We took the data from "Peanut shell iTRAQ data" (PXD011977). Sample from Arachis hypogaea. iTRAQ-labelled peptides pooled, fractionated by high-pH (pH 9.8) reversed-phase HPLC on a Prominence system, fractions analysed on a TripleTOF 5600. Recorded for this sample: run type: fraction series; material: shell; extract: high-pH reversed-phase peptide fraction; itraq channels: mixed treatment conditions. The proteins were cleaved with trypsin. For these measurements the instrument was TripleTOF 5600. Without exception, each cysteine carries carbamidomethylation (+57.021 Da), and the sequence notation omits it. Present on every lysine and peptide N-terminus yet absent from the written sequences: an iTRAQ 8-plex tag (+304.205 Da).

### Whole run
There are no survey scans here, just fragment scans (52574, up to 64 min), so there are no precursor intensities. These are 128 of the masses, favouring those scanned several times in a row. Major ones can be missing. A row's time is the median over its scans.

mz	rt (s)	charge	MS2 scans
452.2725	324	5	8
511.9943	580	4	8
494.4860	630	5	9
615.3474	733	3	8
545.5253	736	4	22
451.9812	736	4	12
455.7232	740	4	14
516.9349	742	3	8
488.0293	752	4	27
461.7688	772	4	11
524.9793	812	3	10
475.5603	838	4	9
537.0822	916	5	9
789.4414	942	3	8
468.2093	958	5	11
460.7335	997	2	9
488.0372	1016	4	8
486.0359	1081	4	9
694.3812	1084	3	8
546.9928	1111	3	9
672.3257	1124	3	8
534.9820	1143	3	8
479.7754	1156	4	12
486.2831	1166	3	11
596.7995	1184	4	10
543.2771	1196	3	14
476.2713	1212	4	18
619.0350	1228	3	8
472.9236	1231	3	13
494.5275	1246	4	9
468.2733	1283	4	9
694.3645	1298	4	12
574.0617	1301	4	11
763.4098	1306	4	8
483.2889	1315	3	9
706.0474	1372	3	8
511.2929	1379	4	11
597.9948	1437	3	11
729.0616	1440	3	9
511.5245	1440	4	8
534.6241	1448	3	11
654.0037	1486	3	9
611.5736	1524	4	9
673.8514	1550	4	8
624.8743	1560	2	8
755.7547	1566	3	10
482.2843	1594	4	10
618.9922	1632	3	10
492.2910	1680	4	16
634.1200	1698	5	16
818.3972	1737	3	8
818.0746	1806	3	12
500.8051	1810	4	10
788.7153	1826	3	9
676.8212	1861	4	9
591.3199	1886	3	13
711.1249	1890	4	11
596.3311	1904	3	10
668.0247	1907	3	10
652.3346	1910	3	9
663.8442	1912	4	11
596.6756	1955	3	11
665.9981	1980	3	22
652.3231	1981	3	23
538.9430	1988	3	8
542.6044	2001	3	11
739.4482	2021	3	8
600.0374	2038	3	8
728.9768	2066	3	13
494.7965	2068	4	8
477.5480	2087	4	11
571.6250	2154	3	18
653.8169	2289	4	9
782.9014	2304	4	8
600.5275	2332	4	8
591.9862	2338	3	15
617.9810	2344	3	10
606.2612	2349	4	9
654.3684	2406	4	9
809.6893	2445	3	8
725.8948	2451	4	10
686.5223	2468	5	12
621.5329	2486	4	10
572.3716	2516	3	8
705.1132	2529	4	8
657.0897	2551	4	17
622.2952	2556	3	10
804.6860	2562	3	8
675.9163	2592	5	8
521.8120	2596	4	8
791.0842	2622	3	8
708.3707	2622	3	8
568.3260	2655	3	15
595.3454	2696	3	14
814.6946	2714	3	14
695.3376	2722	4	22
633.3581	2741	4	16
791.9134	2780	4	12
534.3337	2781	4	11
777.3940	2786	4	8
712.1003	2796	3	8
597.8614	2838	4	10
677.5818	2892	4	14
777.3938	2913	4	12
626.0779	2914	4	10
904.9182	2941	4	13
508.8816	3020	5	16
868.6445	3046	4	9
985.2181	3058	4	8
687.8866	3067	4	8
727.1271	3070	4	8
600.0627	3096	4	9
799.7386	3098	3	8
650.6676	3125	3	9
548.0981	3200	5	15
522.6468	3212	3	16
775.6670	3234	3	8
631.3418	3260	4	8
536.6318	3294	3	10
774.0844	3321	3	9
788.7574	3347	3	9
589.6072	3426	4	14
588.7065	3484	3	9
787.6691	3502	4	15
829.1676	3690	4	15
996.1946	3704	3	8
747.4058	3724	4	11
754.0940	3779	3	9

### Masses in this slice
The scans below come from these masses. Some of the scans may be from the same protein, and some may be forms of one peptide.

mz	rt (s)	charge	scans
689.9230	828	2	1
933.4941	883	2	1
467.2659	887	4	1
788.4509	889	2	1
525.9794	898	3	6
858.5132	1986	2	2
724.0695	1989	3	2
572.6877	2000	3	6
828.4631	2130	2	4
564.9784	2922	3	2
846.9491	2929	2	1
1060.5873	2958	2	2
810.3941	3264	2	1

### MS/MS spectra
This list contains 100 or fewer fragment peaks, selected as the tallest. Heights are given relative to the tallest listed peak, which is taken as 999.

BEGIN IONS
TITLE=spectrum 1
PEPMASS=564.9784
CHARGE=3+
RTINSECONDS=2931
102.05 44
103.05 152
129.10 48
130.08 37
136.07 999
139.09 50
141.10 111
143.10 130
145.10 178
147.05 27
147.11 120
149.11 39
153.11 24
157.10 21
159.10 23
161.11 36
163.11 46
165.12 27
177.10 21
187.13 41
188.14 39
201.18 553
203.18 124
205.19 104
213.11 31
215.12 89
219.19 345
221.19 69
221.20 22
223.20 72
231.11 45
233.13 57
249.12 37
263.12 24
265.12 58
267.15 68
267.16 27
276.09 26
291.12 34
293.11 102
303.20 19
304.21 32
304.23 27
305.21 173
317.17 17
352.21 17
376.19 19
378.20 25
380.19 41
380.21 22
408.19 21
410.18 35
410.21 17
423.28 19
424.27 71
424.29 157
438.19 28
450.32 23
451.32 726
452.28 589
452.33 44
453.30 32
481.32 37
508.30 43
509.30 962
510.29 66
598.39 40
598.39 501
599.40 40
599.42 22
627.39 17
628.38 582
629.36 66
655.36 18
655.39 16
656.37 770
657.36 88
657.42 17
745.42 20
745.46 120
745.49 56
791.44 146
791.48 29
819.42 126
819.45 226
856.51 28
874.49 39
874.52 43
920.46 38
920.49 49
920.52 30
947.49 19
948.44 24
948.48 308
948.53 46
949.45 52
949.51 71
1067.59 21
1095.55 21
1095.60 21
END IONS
Putative peptide: FGFYEFFK (very high, 99%)
Source protein: Uncharacterized protein (Ahy_B06g084556, A0A444YS80)
Explained peaks: y(1) at 451.32, y(2) at 598.39, y(3) at 745.46, y(4) at 874.49, b(1) at 452.28, b(2) at 509.30, b(3) at 656.37, b(4) at 819.42, b(5) at 948.48, b(6) at 1095.55, y(5)-18(2+) at 510.29, a(1) at 424.29, a(3) at 628.38, a(4) at 791.44, int. YE-28 at 265.12, int. YE at 293.11, immonium Y at 136.07, intact tag at 305.21

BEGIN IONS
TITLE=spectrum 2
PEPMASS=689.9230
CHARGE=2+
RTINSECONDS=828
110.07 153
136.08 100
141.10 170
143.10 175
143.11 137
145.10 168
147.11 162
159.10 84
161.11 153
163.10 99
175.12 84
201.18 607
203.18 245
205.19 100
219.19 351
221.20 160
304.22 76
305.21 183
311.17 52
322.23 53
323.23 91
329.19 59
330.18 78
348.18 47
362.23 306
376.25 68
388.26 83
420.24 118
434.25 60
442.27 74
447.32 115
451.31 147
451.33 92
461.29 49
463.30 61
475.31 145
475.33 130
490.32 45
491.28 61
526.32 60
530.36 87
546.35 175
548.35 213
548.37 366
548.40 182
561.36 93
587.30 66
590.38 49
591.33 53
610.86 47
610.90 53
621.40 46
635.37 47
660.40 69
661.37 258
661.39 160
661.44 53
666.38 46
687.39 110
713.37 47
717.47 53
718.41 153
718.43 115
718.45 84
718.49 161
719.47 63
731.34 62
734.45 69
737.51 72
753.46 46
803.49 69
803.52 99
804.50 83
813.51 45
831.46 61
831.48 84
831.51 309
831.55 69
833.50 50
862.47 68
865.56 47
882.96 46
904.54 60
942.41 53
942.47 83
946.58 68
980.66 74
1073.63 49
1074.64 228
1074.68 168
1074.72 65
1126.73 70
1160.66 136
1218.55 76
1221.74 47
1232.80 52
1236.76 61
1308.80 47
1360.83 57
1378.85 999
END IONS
Putative peptide: GLADGLPK (very high, 99%)
Source protein: Uncharacterized protein (Ahy_B06g084556, A0A444YS80)
Explained peaks: y(2) at 548.37, y(3) at 661.44, y(4) at 718.49, y(5) at 833.50, y(6) at 904.54, b(1) at 362.23, b(2) at 475.31, b(3) at 546.35, b(4) at 661.39, b(5) at 718.41, b(6) at 831.48, a(2) at 447.32, a(6) at 803.49, prec at 1378.85, intact tag at 305.21

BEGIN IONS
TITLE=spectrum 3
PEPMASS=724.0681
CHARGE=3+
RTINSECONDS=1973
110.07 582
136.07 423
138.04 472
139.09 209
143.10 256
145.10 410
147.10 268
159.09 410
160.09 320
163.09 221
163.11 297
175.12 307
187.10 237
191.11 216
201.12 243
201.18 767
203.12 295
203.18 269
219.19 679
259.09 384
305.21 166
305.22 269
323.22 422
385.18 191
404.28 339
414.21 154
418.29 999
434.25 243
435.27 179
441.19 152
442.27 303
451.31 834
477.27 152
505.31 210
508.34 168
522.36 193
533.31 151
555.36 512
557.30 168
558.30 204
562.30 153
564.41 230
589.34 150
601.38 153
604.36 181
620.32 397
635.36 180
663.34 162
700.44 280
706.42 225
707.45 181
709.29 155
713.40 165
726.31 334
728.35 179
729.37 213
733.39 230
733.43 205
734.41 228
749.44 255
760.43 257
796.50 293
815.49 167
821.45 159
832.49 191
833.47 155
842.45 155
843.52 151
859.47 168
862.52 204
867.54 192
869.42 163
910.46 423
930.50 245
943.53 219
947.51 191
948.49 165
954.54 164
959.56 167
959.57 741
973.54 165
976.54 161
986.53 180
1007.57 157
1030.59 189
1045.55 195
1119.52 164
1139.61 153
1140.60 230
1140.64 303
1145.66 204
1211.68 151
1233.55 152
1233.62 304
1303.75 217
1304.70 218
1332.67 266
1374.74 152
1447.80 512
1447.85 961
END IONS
Putative peptide: IHLQAGTDAPLNVTFLR (very high, 99%)
Source protein: Uncharacterized protein (Ahy_A06g029063, A0A445CSF7)
Explained peaks: y(1) at 175.12, y(3) at 435.27, y(6) at 749.44, y(7) at 862.52, y(8) at 959.57, y(9) at 1030.59, y(13) at 1374.74, b(1) at 418.29, b(2) at 555.36, b(4) at 796.50, b(5) at 867.54, b(8) at 1140.64, b(9) at 1211.68, b(8)-17(2+) at 562.30, b(14)-18(2+) at 859.47

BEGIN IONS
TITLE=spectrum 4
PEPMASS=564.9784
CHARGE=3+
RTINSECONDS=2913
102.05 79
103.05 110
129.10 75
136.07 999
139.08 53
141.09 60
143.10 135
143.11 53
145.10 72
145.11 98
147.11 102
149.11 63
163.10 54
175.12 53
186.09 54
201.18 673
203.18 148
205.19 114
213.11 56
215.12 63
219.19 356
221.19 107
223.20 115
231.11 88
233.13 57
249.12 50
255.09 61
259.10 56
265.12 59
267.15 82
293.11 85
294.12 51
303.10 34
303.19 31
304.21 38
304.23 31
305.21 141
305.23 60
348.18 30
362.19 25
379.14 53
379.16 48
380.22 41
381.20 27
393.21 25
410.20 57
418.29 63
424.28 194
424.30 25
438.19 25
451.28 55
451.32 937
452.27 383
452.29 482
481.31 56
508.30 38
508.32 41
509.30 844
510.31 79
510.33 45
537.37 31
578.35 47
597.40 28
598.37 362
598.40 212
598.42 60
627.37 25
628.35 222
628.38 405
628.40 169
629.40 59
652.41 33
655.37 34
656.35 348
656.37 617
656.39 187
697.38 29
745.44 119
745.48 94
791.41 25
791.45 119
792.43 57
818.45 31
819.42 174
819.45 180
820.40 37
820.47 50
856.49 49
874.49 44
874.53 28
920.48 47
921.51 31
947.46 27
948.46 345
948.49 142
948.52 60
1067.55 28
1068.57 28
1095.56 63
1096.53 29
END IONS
Same precursor as scan 1 and at about the same time. Shared peaks include that scan's b(3), b(4), b(5), b(6), y(1), y(2), y(3) and y(4).
Putative peptide: FGFYEFFK (very high, 99%)
Source protein: Uncharacterized protein (Ahy_B06g084556, A0A444YS80)
Explained peaks: y(1) at 451.32, y(2) at 598.40, y(3) at 745.44, y(4) at 874.49, b(1) at 452.29, b(2) at 509.30, b(3) at 656.37, b(4) at 819.42, b(5) at 948.49, b(6) at 1095.56, y(4)-18 at 856.49, a(1) at 424.28, a(2) at 481.31, a(3) at 628.38, a(5) at 920.48, a(6) at 1067.55, int. YE-28 at 265.12, int. YE at 293.11, immonium Y at 136.07

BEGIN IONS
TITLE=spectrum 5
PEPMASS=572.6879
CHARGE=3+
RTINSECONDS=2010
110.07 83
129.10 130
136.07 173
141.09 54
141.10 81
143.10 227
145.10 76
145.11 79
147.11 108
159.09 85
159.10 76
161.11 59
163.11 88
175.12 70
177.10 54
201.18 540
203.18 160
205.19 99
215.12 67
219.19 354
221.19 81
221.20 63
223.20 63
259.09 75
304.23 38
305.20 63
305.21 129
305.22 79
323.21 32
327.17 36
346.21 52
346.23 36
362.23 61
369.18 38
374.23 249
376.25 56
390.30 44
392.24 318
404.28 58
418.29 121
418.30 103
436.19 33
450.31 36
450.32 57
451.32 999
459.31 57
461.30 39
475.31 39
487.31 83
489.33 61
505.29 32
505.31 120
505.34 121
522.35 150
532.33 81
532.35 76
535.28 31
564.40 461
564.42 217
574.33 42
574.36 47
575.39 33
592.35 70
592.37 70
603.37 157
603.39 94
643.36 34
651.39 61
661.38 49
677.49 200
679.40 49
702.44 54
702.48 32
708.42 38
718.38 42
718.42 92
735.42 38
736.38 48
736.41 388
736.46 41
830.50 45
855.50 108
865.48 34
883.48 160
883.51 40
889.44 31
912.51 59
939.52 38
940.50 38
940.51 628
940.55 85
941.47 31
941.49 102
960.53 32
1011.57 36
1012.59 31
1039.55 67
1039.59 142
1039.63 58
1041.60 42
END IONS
Putative peptide: SISSGFGVLLK (very high, 99%)
Source protein: Uncharacterized protein (Ahy_B06g084556, A0A444YS80)
Explained peaks: y(1) at 451.32, y(2) at 564.40, y(3) at 677.49, b(1) at 392.24, b(2) at 505.34, b(4) at 679.40, b(5) at 736.41, b(6) at 883.48, b(7) at 940.51, b(8) at 1039.59, b(2)-18 at 487.31, b(3)-18 at 574.36, b(4)-18 at 661.38, b(5)-18 at 718.42, b(6)-18 at 865.48, a(7) at 912.51

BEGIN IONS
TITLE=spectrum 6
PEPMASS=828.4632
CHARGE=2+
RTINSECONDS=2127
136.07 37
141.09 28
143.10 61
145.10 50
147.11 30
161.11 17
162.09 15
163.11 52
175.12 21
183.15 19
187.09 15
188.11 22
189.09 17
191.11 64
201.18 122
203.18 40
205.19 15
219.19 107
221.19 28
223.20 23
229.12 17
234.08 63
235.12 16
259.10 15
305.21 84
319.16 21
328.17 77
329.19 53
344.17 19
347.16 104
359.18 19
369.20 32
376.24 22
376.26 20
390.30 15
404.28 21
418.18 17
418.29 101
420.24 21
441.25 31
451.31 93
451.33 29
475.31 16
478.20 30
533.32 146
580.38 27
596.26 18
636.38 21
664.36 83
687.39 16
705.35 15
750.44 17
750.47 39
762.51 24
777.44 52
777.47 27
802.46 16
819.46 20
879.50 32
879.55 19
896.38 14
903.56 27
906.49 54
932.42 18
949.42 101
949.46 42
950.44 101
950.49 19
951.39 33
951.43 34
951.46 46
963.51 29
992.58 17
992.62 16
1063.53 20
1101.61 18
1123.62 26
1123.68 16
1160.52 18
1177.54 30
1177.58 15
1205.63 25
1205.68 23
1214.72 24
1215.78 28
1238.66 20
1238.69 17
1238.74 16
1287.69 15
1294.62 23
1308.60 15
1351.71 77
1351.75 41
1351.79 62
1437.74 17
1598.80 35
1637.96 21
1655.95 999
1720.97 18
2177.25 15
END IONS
Putative peptide: IDMIEGLEK (very high, 99%)
Source protein: Lysine--tRNA ligase (Ahy_A01g001534, A0A445ENV4)
Explained peaks: y(1) at 451.31, y(4) at 750.47, y(5) at 879.50, y(6) at 992.58, y(7) at 1123.62, y(8) at 1238.66, b(1) at 418.29, b(2) at 533.32, b(3) at 664.36, b(4) at 777.44, b(5) at 906.49, b(6) at 963.51, b(8) at 1205.63, a(1) at 390.30, prec-18(2+) at 819.46, prec at 1655.95

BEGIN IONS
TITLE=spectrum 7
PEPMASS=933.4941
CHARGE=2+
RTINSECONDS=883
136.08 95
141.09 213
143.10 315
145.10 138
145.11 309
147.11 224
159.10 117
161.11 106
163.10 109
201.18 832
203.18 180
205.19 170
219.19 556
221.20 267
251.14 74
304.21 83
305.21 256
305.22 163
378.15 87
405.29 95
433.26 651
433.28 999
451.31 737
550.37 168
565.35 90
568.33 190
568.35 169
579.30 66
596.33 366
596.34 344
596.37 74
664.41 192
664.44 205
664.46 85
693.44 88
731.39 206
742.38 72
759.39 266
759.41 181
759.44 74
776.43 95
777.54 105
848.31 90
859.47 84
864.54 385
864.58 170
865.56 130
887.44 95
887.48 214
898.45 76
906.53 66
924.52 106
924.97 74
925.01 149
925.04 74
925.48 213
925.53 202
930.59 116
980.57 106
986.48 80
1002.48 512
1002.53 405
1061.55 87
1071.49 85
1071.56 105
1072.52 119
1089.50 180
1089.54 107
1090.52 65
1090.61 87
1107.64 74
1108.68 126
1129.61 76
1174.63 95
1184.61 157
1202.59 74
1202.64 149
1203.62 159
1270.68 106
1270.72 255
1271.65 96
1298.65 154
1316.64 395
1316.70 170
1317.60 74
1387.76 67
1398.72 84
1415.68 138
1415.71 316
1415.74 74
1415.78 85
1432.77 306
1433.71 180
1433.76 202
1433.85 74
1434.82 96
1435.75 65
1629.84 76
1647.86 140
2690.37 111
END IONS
Putative peptide: QYYQDSLNVK (very high, 99%)
Source protein: Serine protease (Ahy_B09g099666, A0A444XVD8)
Explained peaks: y(1) at 451.31, y(3) at 664.44, y(5) at 864.54, y(7) at 1107.64, y(8) at 1270.68, y(9) at 1433.76, b(2) at 596.34, b(3) at 759.39, b(4) at 887.44, b(5) at 1002.48, b(6) at 1089.50, b(7) at 1202.59, b(8) at 1316.64, b(9) at 1415.71, y(7)-17 at 1090.61, y(9)-18 at 1415.74, b(2)-17 at 579.30, b(3)-17 at 742.38, b(6)-18 at 1071.49, b(7)-18 at 1184.61, b(8)-18 at 1298.65, a(2) at 568.33, a(3) at 731.39, prec-18(2+) at 924.52, prec-17(2+) at 925.01, immonium Y at 136.08, intact tag at 305.21

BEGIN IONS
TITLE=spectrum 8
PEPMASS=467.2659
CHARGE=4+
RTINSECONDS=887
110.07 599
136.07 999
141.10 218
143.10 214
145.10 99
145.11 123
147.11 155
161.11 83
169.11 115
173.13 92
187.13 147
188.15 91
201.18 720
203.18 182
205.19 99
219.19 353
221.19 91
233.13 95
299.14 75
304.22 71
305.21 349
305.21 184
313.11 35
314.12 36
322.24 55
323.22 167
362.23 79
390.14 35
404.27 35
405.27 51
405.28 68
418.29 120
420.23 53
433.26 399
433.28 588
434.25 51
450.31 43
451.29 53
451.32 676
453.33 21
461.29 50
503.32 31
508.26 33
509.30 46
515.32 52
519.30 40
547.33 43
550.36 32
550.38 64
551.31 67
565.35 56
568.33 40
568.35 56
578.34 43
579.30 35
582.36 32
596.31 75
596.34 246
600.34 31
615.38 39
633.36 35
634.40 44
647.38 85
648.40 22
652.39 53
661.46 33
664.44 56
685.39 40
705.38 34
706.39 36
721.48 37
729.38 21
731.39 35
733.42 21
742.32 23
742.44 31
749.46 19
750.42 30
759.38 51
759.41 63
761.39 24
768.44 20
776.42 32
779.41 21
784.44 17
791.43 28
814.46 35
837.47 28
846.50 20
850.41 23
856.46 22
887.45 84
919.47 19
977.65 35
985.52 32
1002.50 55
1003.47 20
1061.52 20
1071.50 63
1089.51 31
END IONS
Same neutral mass as scan 7, in a different charge state and at about the same time. Shared peaks include scan 7's b(2), b(3), b(4), b(5), b(6), y(1) and y(3).
Putative peptide: QYYQDSLNVK (very high, 99%)
Source protein: Serine protease (Ahy_B09g099666, A0A444XVD8)
Explained peaks: y(1) at 451.32, y(2) at 550.38, y(3) at 664.44, b(1) at 433.28, b(2) at 596.34, b(3) at 759.38, b(4) at 887.45, b(5) at 1002.50, b(6) at 1089.51, b(2)-17 at 579.30, b(6)-18 at 1071.50, a(3) at 731.39, a(6) at 1061.52, immonium Y at 136.07, intact tag at 305.21

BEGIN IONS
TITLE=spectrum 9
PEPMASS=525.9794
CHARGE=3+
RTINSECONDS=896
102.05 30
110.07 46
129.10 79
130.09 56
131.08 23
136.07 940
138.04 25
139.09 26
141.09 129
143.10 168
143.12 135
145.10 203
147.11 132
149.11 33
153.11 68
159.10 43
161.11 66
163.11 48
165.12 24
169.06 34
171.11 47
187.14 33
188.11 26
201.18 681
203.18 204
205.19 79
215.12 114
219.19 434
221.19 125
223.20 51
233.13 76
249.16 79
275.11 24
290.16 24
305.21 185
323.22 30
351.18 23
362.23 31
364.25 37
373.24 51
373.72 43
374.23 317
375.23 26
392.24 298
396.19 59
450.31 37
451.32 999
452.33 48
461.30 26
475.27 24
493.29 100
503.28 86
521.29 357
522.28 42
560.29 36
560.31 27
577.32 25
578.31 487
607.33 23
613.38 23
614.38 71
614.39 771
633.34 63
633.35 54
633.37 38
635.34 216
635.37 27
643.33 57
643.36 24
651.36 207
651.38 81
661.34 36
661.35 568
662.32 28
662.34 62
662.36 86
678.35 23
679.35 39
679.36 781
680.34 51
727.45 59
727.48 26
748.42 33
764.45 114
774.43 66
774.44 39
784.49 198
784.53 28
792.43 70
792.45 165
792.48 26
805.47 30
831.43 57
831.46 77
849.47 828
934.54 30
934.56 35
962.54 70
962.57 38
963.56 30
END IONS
Putative peptide: SEGTLGLYK (very high, 99%)
Source protein: Uncharacterized protein (Ahy_B06g084556, A0A444YS80)
Explained peaks: y(1) at 451.32, y(2) at 614.39, y(4) at 784.49, b(1) at 392.24, b(2) at 521.29, b(3) at 578.31, b(4) at 679.36, b(5) at 792.45, b(6) at 849.47, b(7) at 962.54, b(2)-18 at 503.28, b(4)-18 at 661.34, b(5)-18 at 774.43, b(6)-18 at 831.46, a(1) at 364.25, a(2) at 493.29, a(4) at 651.36, a(5) at 764.45, immonium Y at 136.07

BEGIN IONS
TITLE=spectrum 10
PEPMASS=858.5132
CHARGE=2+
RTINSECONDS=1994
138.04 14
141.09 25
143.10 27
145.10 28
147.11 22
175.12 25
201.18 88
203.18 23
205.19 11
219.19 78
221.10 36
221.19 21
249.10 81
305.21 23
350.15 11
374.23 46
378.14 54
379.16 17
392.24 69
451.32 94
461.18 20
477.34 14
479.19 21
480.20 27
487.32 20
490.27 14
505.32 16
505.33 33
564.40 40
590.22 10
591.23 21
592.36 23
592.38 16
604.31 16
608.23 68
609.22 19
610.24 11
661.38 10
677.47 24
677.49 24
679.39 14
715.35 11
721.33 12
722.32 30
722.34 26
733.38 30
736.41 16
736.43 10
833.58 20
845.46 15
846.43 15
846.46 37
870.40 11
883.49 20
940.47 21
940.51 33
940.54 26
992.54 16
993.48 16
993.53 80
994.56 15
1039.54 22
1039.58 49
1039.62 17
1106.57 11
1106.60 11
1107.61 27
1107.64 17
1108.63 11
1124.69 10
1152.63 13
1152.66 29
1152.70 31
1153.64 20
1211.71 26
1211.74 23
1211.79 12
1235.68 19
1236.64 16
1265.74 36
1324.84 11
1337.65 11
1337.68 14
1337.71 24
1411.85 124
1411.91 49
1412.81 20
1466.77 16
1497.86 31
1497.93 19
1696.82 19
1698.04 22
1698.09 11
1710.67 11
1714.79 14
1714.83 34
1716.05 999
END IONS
The same neutral mass as scan 5, at another charge and at about the same time. Recurring here: that scan's b(4), b(5), b(6), b(7), b(8), y(1), y(2) and y(3).
Putative peptide: SISSGFGVLLK (very high, 99%)
Source protein: Uncharacterized protein (Ahy_B06g084556, A0A444YS80)
Explained peaks: y(1) at 451.32, y(2) at 564.40, y(3) at 677.49, y(5) at 833.58, y(8) at 1124.69, y(9) at 1211.74, y(10) at 1324.84, b(1) at 392.24, b(2) at 505.33, b(3) at 592.36, b(4) at 679.39, b(5) at 736.41, b(6) at 883.49, b(7) at 940.51, b(8) at 1039.58, b(9) at 1152.66, b(10) at 1265.74, b(2)-18 at 487.32, b(4)-18 at 661.38, a(2) at 477.34, prec at 1716.05, intact tag at 305.21

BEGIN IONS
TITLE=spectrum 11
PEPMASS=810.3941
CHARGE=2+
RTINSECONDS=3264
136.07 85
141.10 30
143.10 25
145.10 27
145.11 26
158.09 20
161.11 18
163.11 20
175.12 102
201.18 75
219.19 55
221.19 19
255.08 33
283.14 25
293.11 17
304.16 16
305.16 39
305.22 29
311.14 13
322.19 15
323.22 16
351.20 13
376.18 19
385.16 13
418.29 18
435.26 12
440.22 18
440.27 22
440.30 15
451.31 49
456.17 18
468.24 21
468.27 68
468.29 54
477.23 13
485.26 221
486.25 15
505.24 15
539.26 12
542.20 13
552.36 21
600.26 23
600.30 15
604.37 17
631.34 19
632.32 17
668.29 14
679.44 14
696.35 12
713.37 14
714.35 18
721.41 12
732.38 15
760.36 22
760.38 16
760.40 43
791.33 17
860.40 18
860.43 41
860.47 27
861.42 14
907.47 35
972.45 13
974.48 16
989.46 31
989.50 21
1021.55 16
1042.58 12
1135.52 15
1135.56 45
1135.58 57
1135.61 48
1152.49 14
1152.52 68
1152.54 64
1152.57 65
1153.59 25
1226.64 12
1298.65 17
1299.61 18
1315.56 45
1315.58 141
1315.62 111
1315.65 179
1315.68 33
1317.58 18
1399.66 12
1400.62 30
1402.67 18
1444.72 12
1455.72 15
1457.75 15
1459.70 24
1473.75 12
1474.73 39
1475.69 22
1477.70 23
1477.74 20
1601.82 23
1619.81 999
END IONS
Putative peptide: YYEFLDYFR (very high, 99%)
Source protein: Serine protease (Ahy_B09g099666, A0A444XVD8)
Explained peaks: y(1) at 175.12, y(2) at 322.19, y(3) at 485.26, y(5) at 713.37, y(6) at 860.43, y(7) at 989.46, y(8) at 1152.54, b(1) at 468.27, b(2) at 631.34, b(3) at 760.38, b(4) at 907.47, b(6) at 1135.56, y(1)-17 at 158.09, y(2)-17 at 305.16, y(5)-17 at 696.35, y(7)-17 at 972.45, y(8)-17 at 1135.52, a(1) at 440.27, a(3) at 732.38, prec at 1619.81, int. FLD at 376.18, immonium Y at 136.07

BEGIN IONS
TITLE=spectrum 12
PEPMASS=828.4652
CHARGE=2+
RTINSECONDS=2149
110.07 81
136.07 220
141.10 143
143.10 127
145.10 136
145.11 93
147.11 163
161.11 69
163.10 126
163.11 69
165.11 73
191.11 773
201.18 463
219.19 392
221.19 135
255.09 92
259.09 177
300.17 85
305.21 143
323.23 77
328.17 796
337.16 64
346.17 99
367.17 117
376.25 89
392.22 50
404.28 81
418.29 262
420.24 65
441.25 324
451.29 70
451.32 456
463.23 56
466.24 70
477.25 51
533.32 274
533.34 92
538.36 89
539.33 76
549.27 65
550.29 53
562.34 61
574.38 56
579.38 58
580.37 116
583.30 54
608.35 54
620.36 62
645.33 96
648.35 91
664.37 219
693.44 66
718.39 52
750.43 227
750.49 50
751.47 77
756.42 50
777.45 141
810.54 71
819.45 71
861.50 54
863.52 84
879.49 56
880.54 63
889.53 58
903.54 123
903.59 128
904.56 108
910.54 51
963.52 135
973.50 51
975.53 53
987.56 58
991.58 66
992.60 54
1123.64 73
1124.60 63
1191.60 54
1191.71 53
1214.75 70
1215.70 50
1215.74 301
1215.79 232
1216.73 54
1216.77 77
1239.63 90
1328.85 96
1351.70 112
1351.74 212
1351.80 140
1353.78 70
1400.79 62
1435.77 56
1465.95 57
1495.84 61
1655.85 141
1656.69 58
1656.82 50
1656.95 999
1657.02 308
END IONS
The same precursor as scan 6 and at about the same time. Recurring here: scan 6's b(1), b(2), b(3), b(4), b(6), y(1) and y(7).
Putative peptide: IDMIEGLEK (high, 90%)
Source protein: Lysine--tRNA ligase (Ahy_A01g001534, A0A445ENV4)
Explained peaks: y(1) at 451.32, y(2) at 580.37, y(3) at 693.44, y(6) at 992.60, y(7) at 1123.64, b(1) at 418.29, b(2) at 533.32, b(3) at 664.37, b(4) at 777.45, b(6) at 963.52, y(2)-18 at 562.34, y(5)-18 at 861.50

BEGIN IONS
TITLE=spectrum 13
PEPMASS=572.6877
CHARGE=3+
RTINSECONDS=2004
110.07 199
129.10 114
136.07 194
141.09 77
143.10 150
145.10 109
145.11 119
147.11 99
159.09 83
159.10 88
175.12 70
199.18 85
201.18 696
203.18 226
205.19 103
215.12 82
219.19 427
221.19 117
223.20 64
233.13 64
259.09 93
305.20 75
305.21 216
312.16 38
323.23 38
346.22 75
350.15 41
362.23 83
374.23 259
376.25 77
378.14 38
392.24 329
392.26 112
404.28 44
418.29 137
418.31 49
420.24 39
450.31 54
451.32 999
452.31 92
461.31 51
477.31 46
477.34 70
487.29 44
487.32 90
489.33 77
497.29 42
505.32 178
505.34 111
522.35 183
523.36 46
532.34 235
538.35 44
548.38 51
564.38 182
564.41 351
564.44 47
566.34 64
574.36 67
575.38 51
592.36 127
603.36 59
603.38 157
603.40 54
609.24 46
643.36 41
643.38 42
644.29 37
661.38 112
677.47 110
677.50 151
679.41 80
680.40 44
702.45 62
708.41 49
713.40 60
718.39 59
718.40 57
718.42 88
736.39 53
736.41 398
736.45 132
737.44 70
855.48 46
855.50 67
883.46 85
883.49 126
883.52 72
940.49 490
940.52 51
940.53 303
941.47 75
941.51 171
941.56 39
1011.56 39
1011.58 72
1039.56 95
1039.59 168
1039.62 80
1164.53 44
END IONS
The same precursor as scan 5 and at about the same time. Recurring here: scan 5's b(5), b(6), b(7), y(1), y(2) and y(3).
Putative peptide: SISSGFGVLLK (very high, 99%)
Source protein: Uncharacterized protein (Ahy_B06g084556, A0A444YS80)
Explained peaks: y(1) at 451.32, y(2) at 564.41, y(3) at 677.50, b(2) at 505.32, b(3) at 592.36, b(5) at 736.41, b(6) at 883.49, b(7) at 940.52, b(8) at 1039.56, b(2)-18 at 487.32, b(3)-18 at 574.36, b(4)-18 at 661.38, b(5)-18 at 718.40, a(2) at 477.34, a(8) at 1011.58

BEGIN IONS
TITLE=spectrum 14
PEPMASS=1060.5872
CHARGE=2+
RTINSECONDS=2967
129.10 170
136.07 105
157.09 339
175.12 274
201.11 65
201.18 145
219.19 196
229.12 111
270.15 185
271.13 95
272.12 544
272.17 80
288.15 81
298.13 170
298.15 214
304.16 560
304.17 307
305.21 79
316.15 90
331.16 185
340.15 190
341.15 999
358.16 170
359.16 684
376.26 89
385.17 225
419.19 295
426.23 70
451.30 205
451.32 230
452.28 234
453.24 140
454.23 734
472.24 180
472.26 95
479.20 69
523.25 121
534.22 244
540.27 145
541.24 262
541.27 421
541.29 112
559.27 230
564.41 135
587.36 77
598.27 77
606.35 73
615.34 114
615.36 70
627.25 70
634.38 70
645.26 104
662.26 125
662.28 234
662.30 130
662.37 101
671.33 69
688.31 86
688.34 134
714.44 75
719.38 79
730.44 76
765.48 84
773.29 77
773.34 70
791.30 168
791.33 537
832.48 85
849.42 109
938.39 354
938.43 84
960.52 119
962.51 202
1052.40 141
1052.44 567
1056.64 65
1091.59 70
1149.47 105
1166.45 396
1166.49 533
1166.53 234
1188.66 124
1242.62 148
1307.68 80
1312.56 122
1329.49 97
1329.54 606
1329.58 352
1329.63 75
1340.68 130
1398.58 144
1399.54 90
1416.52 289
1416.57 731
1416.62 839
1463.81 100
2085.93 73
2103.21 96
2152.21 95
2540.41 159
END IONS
Putative peptide: unidentified

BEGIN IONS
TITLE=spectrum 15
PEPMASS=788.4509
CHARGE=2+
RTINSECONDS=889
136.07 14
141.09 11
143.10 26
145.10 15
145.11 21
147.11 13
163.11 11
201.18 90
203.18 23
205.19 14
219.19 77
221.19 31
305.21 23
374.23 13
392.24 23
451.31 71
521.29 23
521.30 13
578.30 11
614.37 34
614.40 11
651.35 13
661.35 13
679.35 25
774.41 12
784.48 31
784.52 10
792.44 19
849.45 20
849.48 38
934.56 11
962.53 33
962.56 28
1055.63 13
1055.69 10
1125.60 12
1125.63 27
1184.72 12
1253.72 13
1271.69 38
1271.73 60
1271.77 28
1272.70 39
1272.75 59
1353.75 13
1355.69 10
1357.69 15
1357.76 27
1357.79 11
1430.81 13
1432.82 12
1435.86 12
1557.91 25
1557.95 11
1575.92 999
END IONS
Same neutral mass as scan 9, in a different charge state and at about the same time. The peaks in common include that scan's b(1), b(2), b(3), b(4), b(5), y(1), y(2) and y(4).
Putative peptide: SEGTLGLYK (high, 90%)
Source protein: Uncharacterized protein (Ahy_B06g084556, A0A444YS80)
Explained peaks: y(1) at 451.31, y(2) at 614.37, y(4) at 784.48, y(7) at 1055.63, b(1) at 392.24, b(2) at 521.29, b(3) at 578.30, b(4) at 679.35, b(5) at 792.44, b(6) at 849.45, b(7) at 962.56, b(8) at 1125.60, b(4)-18 at 661.35, b(5)-18 at 774.41, immonium Y at 136.07, intact tag at 305.21

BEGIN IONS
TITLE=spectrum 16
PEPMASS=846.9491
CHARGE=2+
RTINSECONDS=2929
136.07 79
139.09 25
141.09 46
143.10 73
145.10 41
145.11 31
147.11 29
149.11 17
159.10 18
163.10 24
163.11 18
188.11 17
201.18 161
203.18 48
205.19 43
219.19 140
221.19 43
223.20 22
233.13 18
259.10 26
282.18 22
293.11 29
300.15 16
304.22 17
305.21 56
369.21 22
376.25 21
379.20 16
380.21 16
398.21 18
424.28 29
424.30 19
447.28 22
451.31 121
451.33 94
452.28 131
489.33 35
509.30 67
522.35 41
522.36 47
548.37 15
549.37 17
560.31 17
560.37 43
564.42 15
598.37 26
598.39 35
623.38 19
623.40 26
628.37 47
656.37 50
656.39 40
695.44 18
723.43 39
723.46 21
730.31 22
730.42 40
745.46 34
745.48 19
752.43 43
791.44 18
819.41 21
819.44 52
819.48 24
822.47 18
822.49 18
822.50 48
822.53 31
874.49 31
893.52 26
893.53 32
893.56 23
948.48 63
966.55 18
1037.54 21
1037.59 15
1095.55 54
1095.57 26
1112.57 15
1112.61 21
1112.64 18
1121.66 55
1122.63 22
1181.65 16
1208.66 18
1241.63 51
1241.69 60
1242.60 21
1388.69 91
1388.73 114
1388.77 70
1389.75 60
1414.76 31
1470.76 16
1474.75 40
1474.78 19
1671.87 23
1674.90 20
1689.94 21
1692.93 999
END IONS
The same neutral mass as scan 1, in a different charge state and at about the same time. The peaks in common include scan 1's b(3), b(4), b(5), b(6), y(1), y(2), y(3) and y(4).
Putative peptide: FGFYEFFK (very high, 99%)
Source protein: Uncharacterized protein (Ahy_B06g084556, A0A444YS80)
Explained peaks: y(1) at 451.31, y(2) at 598.39, y(3) at 745.46, y(4) at 874.49, y(5) at 1037.54, y(7) at 1241.63, b(1) at 452.28, b(2) at 509.30, b(3) at 656.37, b(4) at 819.44, b(5) at 948.48, b(6) at 1095.55, b(7) at 1242.60, a(1) at 424.28, a(3) at 628.37, a(4) at 791.44, intact tag at 305.21

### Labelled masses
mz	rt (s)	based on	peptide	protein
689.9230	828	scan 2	GLADGLPK	Uncharacterized protein (A0A444YS80)
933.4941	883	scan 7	QYYQDSLNVK	Serine protease (A0A444XVD8)
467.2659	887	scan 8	QYYQDSLNVK	Serine protease (A0A444XVD8)
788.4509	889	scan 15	SEGTLGLYK	Uncharacterized protein (A0A444YS80)
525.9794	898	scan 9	SEGTLGLYK	Uncharacterized protein (A0A444YS80)
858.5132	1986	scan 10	SISSGFGVLLK	Uncharacterized protein (A0A444YS80)
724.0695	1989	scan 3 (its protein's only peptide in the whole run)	IHLQAGTDAPLNVTFLR	Uncharacterized protein (A0A445CSF7) (rests on one peptide)
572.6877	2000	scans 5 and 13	SISSGFGVLLK	Uncharacterized protein (A0A444YS80)
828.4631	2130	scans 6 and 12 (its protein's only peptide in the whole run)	IDMIEGLEK	Lysine--tRNA ligase (A0A445ENV4) (rests on one peptide)
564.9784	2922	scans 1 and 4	FGFYEFFK	Uncharacterized protein (A0A444YS80)
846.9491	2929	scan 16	FGFYEFFK	Uncharacterized protein (A0A444YS80)
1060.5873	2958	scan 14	no label	-
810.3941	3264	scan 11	YYEFLDYFR	Serine protease (A0A444XVD8)

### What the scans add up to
- Scans 1, 2, 4, 5, 9, 10, 13, 15 and 16: 4 peptides of Uncharacterized protein (Ahy_B06g084556, A0A444YS80). These scans cover residues 109-119, 145-152, 206-213 and 217-225 of its 372 residues.
- Scans 7, 8 and 11: 2 peptides of Serine protease (Ahy_B09g099666, A0A444XVD8). These scans cover residues 72-80 and 154-163 of its 531 residues.